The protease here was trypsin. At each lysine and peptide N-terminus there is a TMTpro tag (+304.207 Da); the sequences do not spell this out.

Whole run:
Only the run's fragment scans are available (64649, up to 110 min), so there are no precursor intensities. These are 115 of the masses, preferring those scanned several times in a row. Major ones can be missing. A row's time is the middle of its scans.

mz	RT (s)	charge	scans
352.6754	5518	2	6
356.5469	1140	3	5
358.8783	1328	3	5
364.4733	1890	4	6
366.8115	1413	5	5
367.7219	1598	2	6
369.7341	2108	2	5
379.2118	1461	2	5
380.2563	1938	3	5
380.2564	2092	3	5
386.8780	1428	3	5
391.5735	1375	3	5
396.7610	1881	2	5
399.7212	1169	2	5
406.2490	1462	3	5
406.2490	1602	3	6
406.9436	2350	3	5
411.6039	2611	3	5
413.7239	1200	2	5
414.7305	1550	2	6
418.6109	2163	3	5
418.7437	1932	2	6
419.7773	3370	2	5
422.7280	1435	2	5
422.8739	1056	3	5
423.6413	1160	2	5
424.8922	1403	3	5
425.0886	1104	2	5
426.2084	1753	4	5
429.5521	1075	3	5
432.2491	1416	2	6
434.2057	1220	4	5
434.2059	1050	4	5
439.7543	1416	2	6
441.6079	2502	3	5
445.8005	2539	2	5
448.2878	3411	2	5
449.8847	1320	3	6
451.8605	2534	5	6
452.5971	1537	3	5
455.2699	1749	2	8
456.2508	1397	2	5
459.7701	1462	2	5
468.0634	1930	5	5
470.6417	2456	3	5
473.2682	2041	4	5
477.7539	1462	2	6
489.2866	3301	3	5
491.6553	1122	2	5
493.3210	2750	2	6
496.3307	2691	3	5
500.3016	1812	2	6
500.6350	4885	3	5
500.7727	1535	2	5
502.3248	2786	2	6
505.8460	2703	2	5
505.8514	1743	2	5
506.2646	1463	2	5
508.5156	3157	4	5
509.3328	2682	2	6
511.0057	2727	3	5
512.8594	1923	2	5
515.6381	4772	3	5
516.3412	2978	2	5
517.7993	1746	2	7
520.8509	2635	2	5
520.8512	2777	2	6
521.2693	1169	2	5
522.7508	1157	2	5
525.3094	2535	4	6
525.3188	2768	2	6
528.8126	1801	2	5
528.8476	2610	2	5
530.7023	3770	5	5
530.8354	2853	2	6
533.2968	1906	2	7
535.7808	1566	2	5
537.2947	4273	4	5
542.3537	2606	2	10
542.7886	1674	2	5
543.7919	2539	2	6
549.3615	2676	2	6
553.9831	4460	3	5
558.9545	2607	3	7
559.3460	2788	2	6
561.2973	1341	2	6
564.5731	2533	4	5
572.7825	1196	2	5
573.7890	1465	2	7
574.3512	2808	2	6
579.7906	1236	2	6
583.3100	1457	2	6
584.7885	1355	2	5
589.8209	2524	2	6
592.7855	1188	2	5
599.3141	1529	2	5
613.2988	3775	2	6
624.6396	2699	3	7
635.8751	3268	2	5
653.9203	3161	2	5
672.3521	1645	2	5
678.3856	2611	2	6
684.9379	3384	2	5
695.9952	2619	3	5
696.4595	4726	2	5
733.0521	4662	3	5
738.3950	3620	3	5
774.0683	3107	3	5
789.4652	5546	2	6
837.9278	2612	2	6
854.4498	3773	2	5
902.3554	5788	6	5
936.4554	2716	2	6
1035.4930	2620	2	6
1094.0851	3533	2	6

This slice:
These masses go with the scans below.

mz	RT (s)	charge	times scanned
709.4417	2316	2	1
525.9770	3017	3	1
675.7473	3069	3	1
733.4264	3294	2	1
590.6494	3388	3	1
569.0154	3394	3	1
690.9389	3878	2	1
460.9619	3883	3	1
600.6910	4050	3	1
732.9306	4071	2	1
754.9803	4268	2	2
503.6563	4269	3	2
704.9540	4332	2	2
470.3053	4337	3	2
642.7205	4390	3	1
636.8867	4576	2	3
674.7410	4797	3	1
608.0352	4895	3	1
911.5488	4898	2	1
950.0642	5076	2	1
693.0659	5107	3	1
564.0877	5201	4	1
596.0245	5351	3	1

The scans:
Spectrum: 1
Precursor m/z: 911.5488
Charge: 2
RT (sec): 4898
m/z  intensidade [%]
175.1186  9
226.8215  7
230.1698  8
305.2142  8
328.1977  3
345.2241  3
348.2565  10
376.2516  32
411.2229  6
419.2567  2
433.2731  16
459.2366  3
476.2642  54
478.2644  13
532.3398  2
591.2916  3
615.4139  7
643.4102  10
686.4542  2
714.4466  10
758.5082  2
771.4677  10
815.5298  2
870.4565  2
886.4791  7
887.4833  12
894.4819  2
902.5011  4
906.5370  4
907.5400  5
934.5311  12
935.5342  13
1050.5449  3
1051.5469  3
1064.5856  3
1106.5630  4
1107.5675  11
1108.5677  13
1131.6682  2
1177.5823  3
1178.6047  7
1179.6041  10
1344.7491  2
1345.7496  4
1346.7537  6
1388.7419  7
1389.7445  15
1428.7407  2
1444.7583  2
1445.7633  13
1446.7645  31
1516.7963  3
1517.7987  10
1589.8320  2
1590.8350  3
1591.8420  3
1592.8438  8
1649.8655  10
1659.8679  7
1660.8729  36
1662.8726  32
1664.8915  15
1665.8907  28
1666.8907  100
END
Assignments:
* 894.48 = y5
* 1064.59 = y7
* 419.26 = b1
* 532.34 = b2
* 758.51 = b4
* 815.53 = b5
* 305.21 = tag ion
Suggested sequence: NLLLGIENAEK, highly likely, 90%
Another precursor seems to contribute: AGPLAGYPVVDMGIR (2+), giving y1 175.12, y3 345.22, b2 433.27, y4 476.26, y5 591.29, b4 643.41, b5 714.45, b6 771.47, y8 886.48, b7 934.53, y10 1106.56, b11 1344.75, y14 1444.76

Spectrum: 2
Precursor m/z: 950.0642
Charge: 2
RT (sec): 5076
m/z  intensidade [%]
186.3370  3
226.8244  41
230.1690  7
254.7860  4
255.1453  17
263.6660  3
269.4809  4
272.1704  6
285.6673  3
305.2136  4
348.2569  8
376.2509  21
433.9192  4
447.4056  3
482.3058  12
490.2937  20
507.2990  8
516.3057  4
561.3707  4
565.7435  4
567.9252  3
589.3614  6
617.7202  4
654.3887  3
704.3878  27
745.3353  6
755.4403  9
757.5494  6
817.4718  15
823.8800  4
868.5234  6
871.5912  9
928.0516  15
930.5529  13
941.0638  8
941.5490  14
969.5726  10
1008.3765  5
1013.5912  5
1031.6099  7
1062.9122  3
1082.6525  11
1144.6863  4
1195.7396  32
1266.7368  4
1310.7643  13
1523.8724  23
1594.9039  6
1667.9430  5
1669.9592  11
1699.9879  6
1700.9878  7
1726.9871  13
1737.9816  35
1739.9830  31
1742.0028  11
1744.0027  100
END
Assignments:
* 272.17 = y2
* 482.31 = y4
* 654.39 = y6
* 755.44 = y7
* 868.52 = y8
* 969.57 = y9
* 1082.65 = y10
* 1195.74 = y11
* 1310.76 = y12
* 1523.87 = y14
* 376.25 = b1
* 490.29 = b2
* 589.36 = b3
* 704.39 = b4
* 817.47 = b5
* 930.55 = b6
* 1031.61 = b7
* 1144.69 = b8
* 255.15 = y2-NH3
* 1013.59 = b7-H2O
* 348.26 = a1
* 561.37 = a3
* 941.06 = precursor-H2O++
* 941.55 = precursor-NH3++
* 305.21 = tag ion
Suggested sequence: ANVDILTLTATPIPR, almost certain, 99%

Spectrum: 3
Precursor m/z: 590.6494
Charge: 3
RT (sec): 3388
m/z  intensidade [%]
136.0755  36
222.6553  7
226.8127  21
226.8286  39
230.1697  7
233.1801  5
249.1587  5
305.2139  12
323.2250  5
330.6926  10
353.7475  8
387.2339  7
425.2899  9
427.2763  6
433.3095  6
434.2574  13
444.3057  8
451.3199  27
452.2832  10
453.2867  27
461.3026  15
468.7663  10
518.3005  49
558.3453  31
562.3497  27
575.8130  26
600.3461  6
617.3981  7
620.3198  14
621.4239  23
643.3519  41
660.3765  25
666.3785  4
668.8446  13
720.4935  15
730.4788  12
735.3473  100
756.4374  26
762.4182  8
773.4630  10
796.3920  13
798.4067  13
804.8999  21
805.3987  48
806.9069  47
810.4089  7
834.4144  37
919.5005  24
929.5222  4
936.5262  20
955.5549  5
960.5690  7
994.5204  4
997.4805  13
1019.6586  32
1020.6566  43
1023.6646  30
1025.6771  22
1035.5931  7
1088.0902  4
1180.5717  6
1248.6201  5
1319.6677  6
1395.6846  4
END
Assignments:
* 444.31 = y3
* 222.66 = y3++
* 660.38 = y5
* 330.69 = y5++
* 773.46 = y6
* 387.23 = y6++
* 936.53 = y7
* 468.77 = y7++
* 1035.59 = y8
* 518.30 = y8++
* 575.81 = y9++
* 668.84 = y11++
* 434.26 = b1
* 620.32 = b3
* 735.35 = b4
* 834.41 = b5
* 997.48 = b6
* 798.41 = b11++
* 427.28 = y3-NH3
* 643.35 = y5-NH3
* 756.44 = y6-NH3
* 919.50 = y7-NH3
* 1248.62 = y10-NH3
* 1319.67 = y11-NH3
* 136.08 = Y immonium
* 305.21 = tag ion
Suggested sequence: EADDVYISELRR, almost certain, 99%

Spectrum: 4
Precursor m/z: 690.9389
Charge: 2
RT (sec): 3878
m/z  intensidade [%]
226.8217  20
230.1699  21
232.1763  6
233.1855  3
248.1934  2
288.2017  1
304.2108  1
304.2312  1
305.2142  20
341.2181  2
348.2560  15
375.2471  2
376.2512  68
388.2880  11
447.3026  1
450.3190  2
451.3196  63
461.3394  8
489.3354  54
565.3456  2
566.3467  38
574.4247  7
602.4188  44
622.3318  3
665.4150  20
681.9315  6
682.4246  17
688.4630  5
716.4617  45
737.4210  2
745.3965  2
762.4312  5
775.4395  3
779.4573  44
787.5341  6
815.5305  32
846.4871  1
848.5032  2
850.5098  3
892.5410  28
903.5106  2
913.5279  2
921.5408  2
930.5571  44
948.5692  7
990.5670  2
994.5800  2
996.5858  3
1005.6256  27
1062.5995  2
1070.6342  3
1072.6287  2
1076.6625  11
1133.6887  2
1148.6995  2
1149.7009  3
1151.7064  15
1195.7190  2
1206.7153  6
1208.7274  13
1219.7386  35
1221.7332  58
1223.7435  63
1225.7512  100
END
Assignments:
* 451.32 = y1
* 566.35 = y2
* 665.42 = y3
* 779.46 = y4
* 892.54 = y5
* 1005.63 = y6
* 376.25 = b1
* 489.34 = b2
* 602.42 = b3
* 716.46 = b4
* 815.53 = b5
* 930.56 = b6
* 762.43 = y4-NH3
* 913.53 = b6-NH3
* 348.26 = a1
* 461.34 = a2
* 574.42 = a3
* 688.46 = a4
* 787.53 = a5
* 681.93 = precursor-H2O++
* 682.42 = precursor-NH3++
* 341.22 = internal-LLN
* 305.21 = tag ion
Suggested sequence: ALLNVDK, almost certain, 99%

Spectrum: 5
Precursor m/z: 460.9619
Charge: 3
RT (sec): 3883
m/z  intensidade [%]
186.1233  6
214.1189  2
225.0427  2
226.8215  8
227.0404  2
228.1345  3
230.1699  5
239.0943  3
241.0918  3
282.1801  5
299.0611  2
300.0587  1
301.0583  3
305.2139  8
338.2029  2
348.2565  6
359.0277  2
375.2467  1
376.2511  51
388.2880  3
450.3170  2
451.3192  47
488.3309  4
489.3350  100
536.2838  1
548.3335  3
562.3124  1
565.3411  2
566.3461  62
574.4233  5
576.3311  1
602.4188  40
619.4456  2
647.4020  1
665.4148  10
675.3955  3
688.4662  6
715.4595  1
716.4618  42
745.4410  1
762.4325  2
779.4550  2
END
The same neutral mass as scan 4, at another charge and at about the same time. The peaks in common include scan 4's b1, b2, b3, b4, y1, y2, y3 and y4.
Assignments:
* 451.32 = y1
* 566.35 = y2
* 665.41 = y3
* 779.46 = y4
* 376.25 = b1
* 489.34 = b2
* 602.42 = b3
* 716.46 = b4
* 548.33 = y2-H2O
* 647.40 = y3-H2O
* 762.43 = y4-NH3
* 348.26 = a1
* 574.42 = a3
* 688.47 = a4
* 186.12 = internal-NV-CO
* 214.12 = internal-NV
* 228.13 = internal-LN
* 305.21 = tag ion
Suggested sequence: ALLNVDK, almost certain, 99%

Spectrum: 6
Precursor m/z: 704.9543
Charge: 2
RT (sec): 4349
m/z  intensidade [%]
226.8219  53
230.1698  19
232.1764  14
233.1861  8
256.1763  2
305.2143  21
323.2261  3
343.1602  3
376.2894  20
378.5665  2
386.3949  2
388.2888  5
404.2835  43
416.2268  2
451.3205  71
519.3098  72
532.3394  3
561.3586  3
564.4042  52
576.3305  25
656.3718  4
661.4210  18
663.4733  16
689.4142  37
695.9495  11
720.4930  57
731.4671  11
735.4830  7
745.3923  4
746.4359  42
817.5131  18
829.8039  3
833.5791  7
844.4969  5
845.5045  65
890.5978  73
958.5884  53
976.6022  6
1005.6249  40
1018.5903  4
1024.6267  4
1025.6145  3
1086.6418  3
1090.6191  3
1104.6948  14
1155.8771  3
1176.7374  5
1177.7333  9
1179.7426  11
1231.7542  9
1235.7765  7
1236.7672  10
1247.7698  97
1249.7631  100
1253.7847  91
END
Assignments:
* 451.32 = y1
* 564.40 = y2
* 663.47 = y3
* 720.49 = y4
* 833.58 = y5
* 890.60 = y6
* 1005.62 = y7
* 404.28 = b1
* 519.31 = b2
* 576.33 = b3
* 689.41 = b4
* 746.44 = b5
* 845.50 = b6
* 958.59 = b7
* 376.29 = a1
* 661.42 = a4
* 817.51 = a6
* 695.95 = precursor-H2O++
* 343.16 = internal-DGLG
* 305.21 = tag ion
Suggested sequence: VDGLGVLK, almost certain, 99%

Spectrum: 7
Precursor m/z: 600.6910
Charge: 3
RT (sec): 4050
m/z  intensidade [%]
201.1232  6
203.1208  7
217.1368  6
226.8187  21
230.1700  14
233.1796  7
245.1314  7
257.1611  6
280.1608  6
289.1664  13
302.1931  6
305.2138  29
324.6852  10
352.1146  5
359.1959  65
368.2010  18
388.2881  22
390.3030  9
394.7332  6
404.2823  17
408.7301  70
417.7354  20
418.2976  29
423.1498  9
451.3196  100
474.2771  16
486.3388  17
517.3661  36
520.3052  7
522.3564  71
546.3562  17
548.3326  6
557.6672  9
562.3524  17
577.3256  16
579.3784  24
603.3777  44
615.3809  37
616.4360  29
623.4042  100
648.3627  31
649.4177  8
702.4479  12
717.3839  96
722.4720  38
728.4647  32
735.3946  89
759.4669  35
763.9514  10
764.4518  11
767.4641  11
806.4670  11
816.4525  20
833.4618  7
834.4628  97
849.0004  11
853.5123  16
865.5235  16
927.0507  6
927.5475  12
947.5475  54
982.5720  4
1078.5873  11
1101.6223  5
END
Assignments:
* 451.32 = y1
* 522.36 = y2
* 623.40 = y3
* 722.47 = y4
* 853.51 = y5
* 520.31 = b2
* 577.33 = b3
* 648.36 = b4
* 735.39 = b5
* 834.46 = b6
* 947.55 = b7
* 1078.59 = b8
* 717.38 = b5-H2O
* 816.45 = b6-H2O
* 806.47 = a6
* 201.12 = internal-VT
* 217.14 = internal-LM-CO
* 245.13 = internal-LM
* 305.21 = tag ion
Suggested sequence: NTGASVLMVTAK, almost certain, 99%
Another precursor seems to contribute: LQGVGINDKHIEVIVR (4+), giving y4 486.34, b2 546.36, b3 603.38, y5 615.38, b4 702.45, y6 728.46, b5 759.47, y7 865.52, b8 1101.62

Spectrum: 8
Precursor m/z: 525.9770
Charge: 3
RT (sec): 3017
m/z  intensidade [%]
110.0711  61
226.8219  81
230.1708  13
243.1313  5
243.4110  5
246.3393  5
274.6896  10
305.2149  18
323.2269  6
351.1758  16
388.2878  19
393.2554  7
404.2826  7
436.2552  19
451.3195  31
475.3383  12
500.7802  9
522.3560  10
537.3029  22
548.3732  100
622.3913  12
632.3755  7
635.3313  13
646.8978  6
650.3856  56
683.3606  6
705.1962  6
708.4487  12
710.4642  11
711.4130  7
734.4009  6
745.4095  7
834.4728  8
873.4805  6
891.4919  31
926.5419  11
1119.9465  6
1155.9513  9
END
Assignments:
* 451.32 = y1
* 548.37 = y2
* 274.69 = y2++
* 926.54 = y6
* 436.26 = b1
* 537.30 = b2
* 650.39 = b3
* 834.47 = b5
* 891.49 = b6
* 632.38 = b3-H2O
* 873.48 = b6-H2O
* 622.39 = a3
* 110.07 = H immonium
* 305.21 = tag ion
Suggested sequence: MTLPSGHPK, almost certain, 99%

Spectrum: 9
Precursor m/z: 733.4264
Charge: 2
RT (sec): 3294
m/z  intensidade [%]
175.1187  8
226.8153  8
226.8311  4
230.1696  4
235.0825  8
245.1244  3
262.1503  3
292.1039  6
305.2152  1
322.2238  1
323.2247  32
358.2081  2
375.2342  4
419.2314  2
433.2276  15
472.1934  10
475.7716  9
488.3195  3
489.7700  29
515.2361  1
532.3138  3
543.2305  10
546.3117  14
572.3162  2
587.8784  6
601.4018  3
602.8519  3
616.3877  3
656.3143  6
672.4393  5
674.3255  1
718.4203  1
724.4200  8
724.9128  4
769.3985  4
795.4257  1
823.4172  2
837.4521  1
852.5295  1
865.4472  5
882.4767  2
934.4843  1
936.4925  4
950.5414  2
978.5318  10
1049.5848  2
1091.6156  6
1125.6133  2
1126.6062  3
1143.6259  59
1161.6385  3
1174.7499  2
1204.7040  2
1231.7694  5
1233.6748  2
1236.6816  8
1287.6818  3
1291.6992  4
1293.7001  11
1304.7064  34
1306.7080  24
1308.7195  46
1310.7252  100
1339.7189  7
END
Assignments:
* 175.12 = y1
* 262.15 = y2
* 375.23 = y3
* 488.32 = y4
* 978.53 = b6
* 489.77 = b6++
* 1091.62 = b7
* 546.31 = b7++
* 1204.70 = b8
* 602.85 = b8++
* 245.12 = y2-NH3
* 358.21 = y3-NH3
* 950.54 = a6
* 724.42 = precursor-H2O++
* 724.91 = precursor-NH3++
* 305.22 = tag ion
Suggested sequence: VEGRTMILSR, about even, 50%

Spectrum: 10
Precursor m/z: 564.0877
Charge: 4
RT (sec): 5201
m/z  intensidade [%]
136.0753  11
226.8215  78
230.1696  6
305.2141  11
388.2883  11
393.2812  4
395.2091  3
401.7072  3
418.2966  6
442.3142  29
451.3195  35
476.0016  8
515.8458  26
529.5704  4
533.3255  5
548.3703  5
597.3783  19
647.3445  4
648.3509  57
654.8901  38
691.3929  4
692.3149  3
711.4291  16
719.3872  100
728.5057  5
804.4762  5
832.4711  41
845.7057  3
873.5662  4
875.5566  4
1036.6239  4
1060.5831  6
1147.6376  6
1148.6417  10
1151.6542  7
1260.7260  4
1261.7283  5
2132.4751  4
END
Assignments:
* 451.32 = y1
* 442.31 = y2++
* 515.85 = y3++
* 597.38 = y4++
* 654.89 = y5++
* 711.43 = y6++
* 418.30 = b1
* 533.33 = b2
* 648.35 = b3
* 719.39 = b4
* 832.47 = b5
* 1060.58 = b7
* 691.39 = a4
* 804.48 = a5
* 136.08 = Y immonium
* 305.21 = tag ion
Suggested sequence: LDDAIIDYFKK, almost certain, 99%

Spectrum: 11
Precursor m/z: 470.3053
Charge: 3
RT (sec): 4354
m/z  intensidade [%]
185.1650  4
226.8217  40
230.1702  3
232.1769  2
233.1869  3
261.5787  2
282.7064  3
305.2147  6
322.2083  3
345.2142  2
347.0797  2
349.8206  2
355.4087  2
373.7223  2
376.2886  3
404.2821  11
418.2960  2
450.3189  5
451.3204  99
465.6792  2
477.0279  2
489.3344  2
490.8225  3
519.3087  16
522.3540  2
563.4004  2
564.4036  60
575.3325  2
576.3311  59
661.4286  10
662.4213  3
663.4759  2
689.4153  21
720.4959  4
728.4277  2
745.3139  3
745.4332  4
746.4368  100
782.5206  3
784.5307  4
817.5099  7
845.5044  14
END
The same neutral mass as scan 6, in a different charge state and at about the same time. Recurring here: that scan's b3, b4, b5, b6, y1, y2, y3 and y4.
Assignments:
* 451.32 = y1
* 564.40 = y2
* 282.71 = y2++
* 663.48 = y3
* 720.50 = y4
* 404.28 = b1
* 519.31 = b2
* 576.33 = b3
* 689.42 = b4
* 746.44 = b5
* 845.50 = b6
* 728.43 = b5-H2O
* 376.29 = a1
* 817.51 = a6
* 305.21 = tag ion
Suggested sequence: VDGLGVLK, almost certain, 99%

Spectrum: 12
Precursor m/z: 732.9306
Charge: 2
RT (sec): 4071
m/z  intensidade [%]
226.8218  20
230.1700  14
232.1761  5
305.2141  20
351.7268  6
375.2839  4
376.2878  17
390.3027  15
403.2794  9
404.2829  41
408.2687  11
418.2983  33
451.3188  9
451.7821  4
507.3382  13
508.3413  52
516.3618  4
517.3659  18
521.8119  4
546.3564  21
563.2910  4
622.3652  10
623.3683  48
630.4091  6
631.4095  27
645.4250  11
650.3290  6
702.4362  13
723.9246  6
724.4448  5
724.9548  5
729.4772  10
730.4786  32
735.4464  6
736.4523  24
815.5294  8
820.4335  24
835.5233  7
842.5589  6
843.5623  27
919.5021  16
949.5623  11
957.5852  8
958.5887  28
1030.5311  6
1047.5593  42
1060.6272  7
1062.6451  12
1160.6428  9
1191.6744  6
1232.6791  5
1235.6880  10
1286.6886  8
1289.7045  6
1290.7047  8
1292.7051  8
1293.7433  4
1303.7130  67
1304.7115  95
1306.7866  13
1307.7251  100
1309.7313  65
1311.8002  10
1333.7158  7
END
Assignments:
* 563.29 = y5
* 650.33 = y6
* 820.43 = y8
* 919.50 = y9
* 1047.56 = y10
* 418.30 = b1
* 546.36 = b2
* 645.43 = b3
* 815.53 = b5
* 1060.63 = b8
* 1191.67 = b9
* 1030.53 = y10-NH3
* 390.30 = a1
* 723.92 = precursor-H2O++
* 305.21 = tag ion
Suggested sequence: IQVGISSAMVR, almost certain, 99%

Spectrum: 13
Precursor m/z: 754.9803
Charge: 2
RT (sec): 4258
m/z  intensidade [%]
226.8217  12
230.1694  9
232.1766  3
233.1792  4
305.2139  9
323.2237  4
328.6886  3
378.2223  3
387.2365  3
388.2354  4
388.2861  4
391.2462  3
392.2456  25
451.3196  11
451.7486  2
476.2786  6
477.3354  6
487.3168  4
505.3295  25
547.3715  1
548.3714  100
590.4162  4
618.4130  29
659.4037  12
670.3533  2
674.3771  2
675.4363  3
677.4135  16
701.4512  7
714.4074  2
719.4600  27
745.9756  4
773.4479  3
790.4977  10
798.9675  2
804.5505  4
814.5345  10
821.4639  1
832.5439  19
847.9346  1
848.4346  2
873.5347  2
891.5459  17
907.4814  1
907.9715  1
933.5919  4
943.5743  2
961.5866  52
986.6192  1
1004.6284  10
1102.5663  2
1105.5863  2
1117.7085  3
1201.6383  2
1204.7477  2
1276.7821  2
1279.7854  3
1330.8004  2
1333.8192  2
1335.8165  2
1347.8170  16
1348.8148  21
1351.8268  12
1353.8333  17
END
Assignments:
* 451.32 = y1
* 548.37 = y2
* 677.41 = y3
* 790.50 = y4
* 891.55 = y5
* 1004.63 = y6
* 1117.71 = y7
* 392.25 = b1
* 505.33 = b2
* 618.41 = b3
* 719.46 = b4
* 832.54 = b5
* 961.59 = b6
* 659.40 = y3-H2O
* 387.24 = y4-NH3++
* 873.53 = y5-H2O
* 986.62 = y6-H2O
* 487.32 = b2-H2O
* 701.45 = b4-H2O
* 814.53 = b5-H2O
* 943.57 = b6-H2O
* 477.34 = a2
* 590.42 = a3
* 804.55 = a5
* 933.59 = a6
* 745.98 = precursor-H2O++
* 305.21 = tag ion
Suggested sequence: SIITLEPK, almost certain, 99%

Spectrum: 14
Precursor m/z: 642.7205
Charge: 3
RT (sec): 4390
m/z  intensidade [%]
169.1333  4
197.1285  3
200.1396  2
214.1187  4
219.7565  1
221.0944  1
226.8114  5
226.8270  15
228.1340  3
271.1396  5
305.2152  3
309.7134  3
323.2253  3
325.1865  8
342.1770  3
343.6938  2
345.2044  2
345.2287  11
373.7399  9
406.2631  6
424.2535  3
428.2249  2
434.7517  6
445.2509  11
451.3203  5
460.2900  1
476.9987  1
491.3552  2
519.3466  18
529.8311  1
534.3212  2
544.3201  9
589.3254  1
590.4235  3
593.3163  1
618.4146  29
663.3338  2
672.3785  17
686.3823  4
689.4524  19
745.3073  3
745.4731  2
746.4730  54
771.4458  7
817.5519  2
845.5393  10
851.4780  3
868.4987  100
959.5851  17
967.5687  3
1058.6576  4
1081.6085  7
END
Assignments:
* 445.25 = y5
* 544.32 = y6
* 672.38 = y7
* 771.45 = y8
* 868.50 = y9
* 434.75 = y9++
* 967.57 = y10
* 1081.61 = y11
* 406.26 = b1
* 519.35 = b2
* 618.41 = b3
* 689.45 = b4
* 746.47 = b5
* 845.54 = b6
* 959.59 = b7
* 1058.66 = b8
* 428.22 = y5-NH3
* 851.48 = y9-NH3
* 491.36 = a2
* 590.42 = a3
* 817.55 = a6
* 169.13 = internal-VP-CO
* 197.13 = internal-VP
* 200.14 = internal-VQ-CO
* 214.12 = internal-VN
* 228.13 = internal-VQ
* 271.14 = internal-GVN
* 325.19 = internal-PVQ
* 342.18 = internal-AGVN
* 424.25 = internal-VPVQ
* 305.22 = tag ion
Suggested sequence: TLVAGVNVPVQVGGGVR, almost certain, 99%

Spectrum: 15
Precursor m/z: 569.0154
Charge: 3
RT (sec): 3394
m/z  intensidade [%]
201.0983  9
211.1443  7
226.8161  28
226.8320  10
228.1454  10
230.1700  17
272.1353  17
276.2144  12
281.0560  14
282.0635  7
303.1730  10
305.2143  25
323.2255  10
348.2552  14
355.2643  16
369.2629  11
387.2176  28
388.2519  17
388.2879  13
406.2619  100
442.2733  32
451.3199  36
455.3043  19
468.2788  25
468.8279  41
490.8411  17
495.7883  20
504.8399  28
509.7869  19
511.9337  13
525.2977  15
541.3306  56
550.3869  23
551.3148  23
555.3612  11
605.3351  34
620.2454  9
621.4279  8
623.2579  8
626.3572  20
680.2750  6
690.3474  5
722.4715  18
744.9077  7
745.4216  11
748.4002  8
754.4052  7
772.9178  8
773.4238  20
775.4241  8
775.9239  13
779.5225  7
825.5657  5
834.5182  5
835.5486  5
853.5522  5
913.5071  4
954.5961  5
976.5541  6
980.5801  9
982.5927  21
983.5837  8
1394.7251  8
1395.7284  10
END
Assignments:
* 451.32 = y1
* 550.39 = y2
* 621.43 = y3
* 722.47 = y4
* 835.55 = y5
* 442.27 = b1
* 605.34 = b2
* 303.17 = b2++
* 773.42 = b4
* 387.22 = b4++
* 551.31 = internal-PAPITA
* 305.21 = tag ion
Suggested sequence: HYPAPITAVK, almost certain, 99%

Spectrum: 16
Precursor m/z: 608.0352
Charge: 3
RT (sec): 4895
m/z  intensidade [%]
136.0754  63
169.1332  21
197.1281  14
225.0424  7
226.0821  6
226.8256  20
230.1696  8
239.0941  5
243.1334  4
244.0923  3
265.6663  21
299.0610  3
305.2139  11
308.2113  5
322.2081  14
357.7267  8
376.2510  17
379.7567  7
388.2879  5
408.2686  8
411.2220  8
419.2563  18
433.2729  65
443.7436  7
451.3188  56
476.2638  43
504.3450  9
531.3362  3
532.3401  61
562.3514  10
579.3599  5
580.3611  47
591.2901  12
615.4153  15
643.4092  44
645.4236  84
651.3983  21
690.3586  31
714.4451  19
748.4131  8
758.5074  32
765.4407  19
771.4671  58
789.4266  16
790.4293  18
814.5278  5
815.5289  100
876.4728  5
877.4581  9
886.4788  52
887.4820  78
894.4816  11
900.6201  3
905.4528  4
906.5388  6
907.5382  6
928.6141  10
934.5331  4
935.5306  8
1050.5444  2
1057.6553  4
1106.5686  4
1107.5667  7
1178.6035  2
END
Same neutral mass as scan 1, in a different charge state and at about the same time. The peaks in common include that scan's b1, b2, b4, b5 and y5.
Assignments:
* 451.32 = y1
* 580.36 = y2
* 651.40 = y3
* 765.44 = y4
* 894.48 = y5
* 419.26 = b1
* 532.34 = b2
* 645.42 = b3
* 758.51 = b4
* 815.53 = b5
* 928.61 = b6
* 1057.66 = b7
* 562.35 = y2-H2O
* 748.41 = y4-NH3
* 876.47 = y5-H2O
* 877.46 = y5-NH3
* 504.35 = a2
* 900.62 = a6
* 305.21 = tag ion
Suggested sequence: NLLLGIENAEK, almost certain, 99%
Another precursor seems to contribute: AGPLAGYPVVDMGIR (3+), giving b2 433.27, y4 476.26, y5 591.29, b4 643.41, y6 690.36, b5 714.45, b6 771.47, y7 789.43, y8 886.48, b7 934.53, y10 1106.57

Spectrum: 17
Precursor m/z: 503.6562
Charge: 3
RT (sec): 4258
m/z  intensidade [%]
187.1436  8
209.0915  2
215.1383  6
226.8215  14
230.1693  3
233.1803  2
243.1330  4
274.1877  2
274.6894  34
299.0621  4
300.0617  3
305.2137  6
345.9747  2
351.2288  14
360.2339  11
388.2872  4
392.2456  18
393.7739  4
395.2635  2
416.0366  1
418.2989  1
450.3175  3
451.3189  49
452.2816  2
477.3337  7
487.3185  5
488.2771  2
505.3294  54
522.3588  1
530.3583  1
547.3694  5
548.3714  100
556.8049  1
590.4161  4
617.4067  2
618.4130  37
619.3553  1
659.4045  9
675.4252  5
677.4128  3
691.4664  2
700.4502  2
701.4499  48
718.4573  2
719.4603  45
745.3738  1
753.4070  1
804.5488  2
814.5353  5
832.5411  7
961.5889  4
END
The same neutral mass as scan 13, at another charge and at about the same time. Recurring here: scan 13's b2, b3, b4, b5, b6, y1, y2 and y3.
Assignments:
* 451.32 = y1
* 548.37 = y2
* 274.69 = y2++
* 677.41 = y3
* 392.25 = b1
* 505.33 = b2
* 618.41 = b3
* 719.46 = b4
* 832.54 = b5
* 961.59 = b6
* 530.36 = y2-H2O
* 659.40 = y3-H2O
* 487.32 = b2-H2O
* 701.45 = b4-H2O
* 814.54 = b5-H2O
* 477.33 = a2
* 590.42 = a3
* 691.47 = a4
* 804.55 = a5
* 187.14 = internal-IT-CO
* 215.14 = internal-IT
* 243.13 = internal-LE
* 305.21 = tag ion
Suggested sequence: SIITLEPK, almost certain, 99%

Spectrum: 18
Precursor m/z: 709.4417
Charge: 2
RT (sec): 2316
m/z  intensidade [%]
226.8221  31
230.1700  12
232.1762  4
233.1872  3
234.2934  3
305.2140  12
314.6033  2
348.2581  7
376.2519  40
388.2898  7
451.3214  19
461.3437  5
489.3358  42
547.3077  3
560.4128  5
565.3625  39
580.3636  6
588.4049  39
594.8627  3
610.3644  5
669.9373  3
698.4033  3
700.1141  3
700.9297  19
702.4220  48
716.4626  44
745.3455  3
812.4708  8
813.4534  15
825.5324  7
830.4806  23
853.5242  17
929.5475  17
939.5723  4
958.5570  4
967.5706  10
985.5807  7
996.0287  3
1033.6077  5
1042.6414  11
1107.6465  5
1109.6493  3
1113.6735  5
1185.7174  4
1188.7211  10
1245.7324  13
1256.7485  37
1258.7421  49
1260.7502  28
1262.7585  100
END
Assignments:
* 451.32 = y1
* 565.36 = y2
* 702.42 = y3
* 830.48 = y4
* 929.55 = y5
* 1042.64 = y6
* 376.25 = b1
* 489.34 = b2
* 588.40 = b3
* 716.46 = b4
* 853.52 = b5
* 967.57 = b6
* 812.47 = y4-H2O
* 813.45 = y4-NH3
* 348.26 = a1
* 461.34 = a2
* 560.41 = a3
* 825.53 = a5
* 939.57 = a6
* 700.93 = precursor-NH3++
* 305.21 = tag ion
Suggested sequence: ALVQHNK, almost certain, 99%

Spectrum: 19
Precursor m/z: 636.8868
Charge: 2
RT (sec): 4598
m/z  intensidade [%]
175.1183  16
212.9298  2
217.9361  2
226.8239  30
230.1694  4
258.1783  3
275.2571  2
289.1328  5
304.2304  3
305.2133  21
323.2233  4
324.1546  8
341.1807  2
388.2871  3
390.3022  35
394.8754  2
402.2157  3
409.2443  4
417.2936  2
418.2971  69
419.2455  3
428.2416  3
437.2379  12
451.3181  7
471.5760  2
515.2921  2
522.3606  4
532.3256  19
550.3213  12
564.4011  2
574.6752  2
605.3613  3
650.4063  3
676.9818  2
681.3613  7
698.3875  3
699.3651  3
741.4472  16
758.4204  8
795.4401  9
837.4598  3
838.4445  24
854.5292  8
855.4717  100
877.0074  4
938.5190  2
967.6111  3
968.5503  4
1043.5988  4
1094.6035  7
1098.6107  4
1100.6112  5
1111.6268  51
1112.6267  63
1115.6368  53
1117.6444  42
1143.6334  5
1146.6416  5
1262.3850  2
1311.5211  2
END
Assignments:
* 175.12 = y1
* 419.25 = y3
* 532.33 = y4
* 758.42 = y6
* 855.47 = y7
* 428.24 = y7++
* 418.30 = b1
* 741.45 = b4
* 854.53 = b5
* 967.61 = b6
* 289.13 = y2-NH3
* 402.22 = y3-NH3
* 837.46 = y7-H2O
* 838.44 = y7-NH3
* 390.30 = a1
* 324.15 = internal-PPE
* 437.24 = internal-PPEI
* 550.32 = internal-PPEIL
* 681.36 = internal-PPEILM
* 305.21 = tag ion
Suggested sequence: IPPEILMR, almost certain, 99%

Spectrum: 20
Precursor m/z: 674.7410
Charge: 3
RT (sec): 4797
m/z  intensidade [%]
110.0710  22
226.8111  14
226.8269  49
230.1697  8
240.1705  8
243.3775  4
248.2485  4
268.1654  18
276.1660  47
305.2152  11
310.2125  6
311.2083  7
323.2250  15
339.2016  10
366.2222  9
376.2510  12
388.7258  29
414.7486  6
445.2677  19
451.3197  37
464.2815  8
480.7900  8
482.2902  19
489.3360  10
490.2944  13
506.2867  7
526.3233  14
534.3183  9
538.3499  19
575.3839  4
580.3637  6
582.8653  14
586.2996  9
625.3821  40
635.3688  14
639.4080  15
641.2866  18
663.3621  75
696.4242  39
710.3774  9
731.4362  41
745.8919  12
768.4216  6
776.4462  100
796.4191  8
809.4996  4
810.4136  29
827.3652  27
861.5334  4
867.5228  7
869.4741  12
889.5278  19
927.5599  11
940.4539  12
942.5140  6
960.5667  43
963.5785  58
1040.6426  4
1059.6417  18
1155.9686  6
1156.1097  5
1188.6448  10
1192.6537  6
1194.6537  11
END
Assignments:
* 451.32 = y1
* 538.35 = y2
* 625.38 = y3
* 696.42 = y4
* 809.50 = y5
* 963.58 = y7
* 482.29 = y7++
* 534.32 = b3
* 663.36 = b4
* 776.45 = b5
* 889.53 = b6
* 960.57 = b7
* 1059.64 = b8
* 445.27 = b2-H2O
* 635.37 = a4
* 861.53 = a6
* 268.17 = internal-AVP
* 339.20 = internal-PGIA
* 305.22 = tag ion
Suggested sequence: TGAELLAVPGIASSK, almost certain, 99%
Another precursor seems to contribute: ANLQPVLITGMEK (3+), giving b2 490.29, y2 580.36, b4 731.44, y4 768.42, y5 869.47, b6 927.56, b7 1040.64

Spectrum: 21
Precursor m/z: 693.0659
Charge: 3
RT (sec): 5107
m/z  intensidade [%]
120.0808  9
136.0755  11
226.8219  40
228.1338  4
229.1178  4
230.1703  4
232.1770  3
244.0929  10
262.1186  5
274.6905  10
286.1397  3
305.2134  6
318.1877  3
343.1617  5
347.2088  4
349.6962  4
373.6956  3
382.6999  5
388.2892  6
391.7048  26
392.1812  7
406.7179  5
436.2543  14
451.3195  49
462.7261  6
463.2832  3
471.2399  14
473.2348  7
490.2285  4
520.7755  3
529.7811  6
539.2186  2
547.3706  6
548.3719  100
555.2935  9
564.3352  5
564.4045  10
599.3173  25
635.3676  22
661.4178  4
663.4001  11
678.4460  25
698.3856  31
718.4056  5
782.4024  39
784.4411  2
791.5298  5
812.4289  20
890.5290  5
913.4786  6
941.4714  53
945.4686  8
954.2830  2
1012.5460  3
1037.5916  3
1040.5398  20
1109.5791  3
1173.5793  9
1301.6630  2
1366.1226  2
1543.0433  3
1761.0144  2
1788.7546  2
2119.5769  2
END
Assignments:
* 451.32 = y1
* 564.40 = y2
* 678.45 = y3
* 791.53 = y4
* 463.28 = b2
* 564.34 = b3
* 635.37 = b4
* 782.40 = b5
* 945.47 = b6
* 1173.58 = b8
* 661.42 = y3-NH3
* 718.41 = b5-CH4SO
* 1040.54 = b7-H2O
* 1109.58 = b8-CH4SO
* 392.18 = internal-YLD
* 539.22 = internal-M(ox)YLD
* 136.08 = Y immonium
* 305.21 = tag ion
Suggested sequence: GTTAM(ox)YLDLINIK, almost certain, 99%
Another precursor seems to contribute: MYVNEVFGGLDPK (3+), giving y2 548.37, b2 599.32, y3 663.40, b3 698.39, b4 812.43, y6 890.53, b5 941.47, y7 1037.59

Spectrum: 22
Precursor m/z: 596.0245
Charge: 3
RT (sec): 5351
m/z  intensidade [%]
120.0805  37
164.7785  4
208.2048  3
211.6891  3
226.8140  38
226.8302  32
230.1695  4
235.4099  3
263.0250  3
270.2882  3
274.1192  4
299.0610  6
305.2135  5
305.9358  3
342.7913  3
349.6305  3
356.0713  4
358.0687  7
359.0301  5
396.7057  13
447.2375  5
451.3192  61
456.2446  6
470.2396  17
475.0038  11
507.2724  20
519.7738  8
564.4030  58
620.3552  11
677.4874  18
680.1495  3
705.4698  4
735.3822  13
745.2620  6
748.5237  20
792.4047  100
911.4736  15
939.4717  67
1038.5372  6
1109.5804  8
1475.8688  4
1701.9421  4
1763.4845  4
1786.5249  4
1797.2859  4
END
Assignments:
* 451.32 = y1
* 564.40 = y2
* 677.49 = y3
* 748.52 = y4
* 507.27 = b2
* 620.36 = b3
* 735.38 = b4
* 792.40 = b5
* 939.47 = b6
* 1038.54 = b7
* 1109.58 = b8
* 911.47 = a6
* 120.08 = F immonium
* 305.21 = tag ion
Suggested sequence: SDIDGFVALLK, almost certain, 99%

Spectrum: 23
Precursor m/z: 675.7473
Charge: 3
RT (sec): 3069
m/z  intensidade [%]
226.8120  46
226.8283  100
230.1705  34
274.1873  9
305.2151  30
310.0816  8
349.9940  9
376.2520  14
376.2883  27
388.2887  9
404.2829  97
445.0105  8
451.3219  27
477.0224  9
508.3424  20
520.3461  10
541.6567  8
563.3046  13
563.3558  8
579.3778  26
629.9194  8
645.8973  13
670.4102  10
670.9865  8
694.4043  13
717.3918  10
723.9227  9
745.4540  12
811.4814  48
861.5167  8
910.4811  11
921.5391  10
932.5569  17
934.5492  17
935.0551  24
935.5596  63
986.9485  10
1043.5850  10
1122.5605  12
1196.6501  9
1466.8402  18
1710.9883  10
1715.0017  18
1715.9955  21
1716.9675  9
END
Assignments:
* 451.32 = y1
* 508.34 = y2
* 579.38 = y3
* 694.40 = y4
* 921.54 = y6
* 811.48 = y10++
* 404.28 = b1
* 723.92 = b8++
* 376.29 = a1
* 305.22 = tag ion
Suggested sequence: VPNGKNLDAGK, almost certain, 99%

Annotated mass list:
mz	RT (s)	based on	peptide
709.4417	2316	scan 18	ALVQHNK
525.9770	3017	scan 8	MTLPSGHPK
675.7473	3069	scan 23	VPNGKNLDAGK
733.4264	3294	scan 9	VEGRTMILSR (only a guess)
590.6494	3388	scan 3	EADDVYISELRR
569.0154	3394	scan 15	HYPAPITAVK
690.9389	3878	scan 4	ALLNVDK
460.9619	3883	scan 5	ALLNVDK
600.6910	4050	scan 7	NTGASVLMVTAK
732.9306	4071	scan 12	IQVGISSAMVR
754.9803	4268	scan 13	SIITLEPK
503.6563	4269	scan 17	SIITLEPK
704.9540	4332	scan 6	VDGLGVLK
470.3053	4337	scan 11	VDGLGVLK
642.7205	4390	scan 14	TLVAGVNVPVQVGGGVR
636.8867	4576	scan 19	IPPEILMR
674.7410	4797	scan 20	TGAELLAVPGIASSK
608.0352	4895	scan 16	NLLLGIENAEK
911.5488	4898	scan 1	NLLLGIENAEK
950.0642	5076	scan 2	ANVDILTLTATPIPR
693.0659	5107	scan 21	GTTAM(ox)YLDLINIK
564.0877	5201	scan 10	LDDAIIDYFKK
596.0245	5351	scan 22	SDIDGFVALLK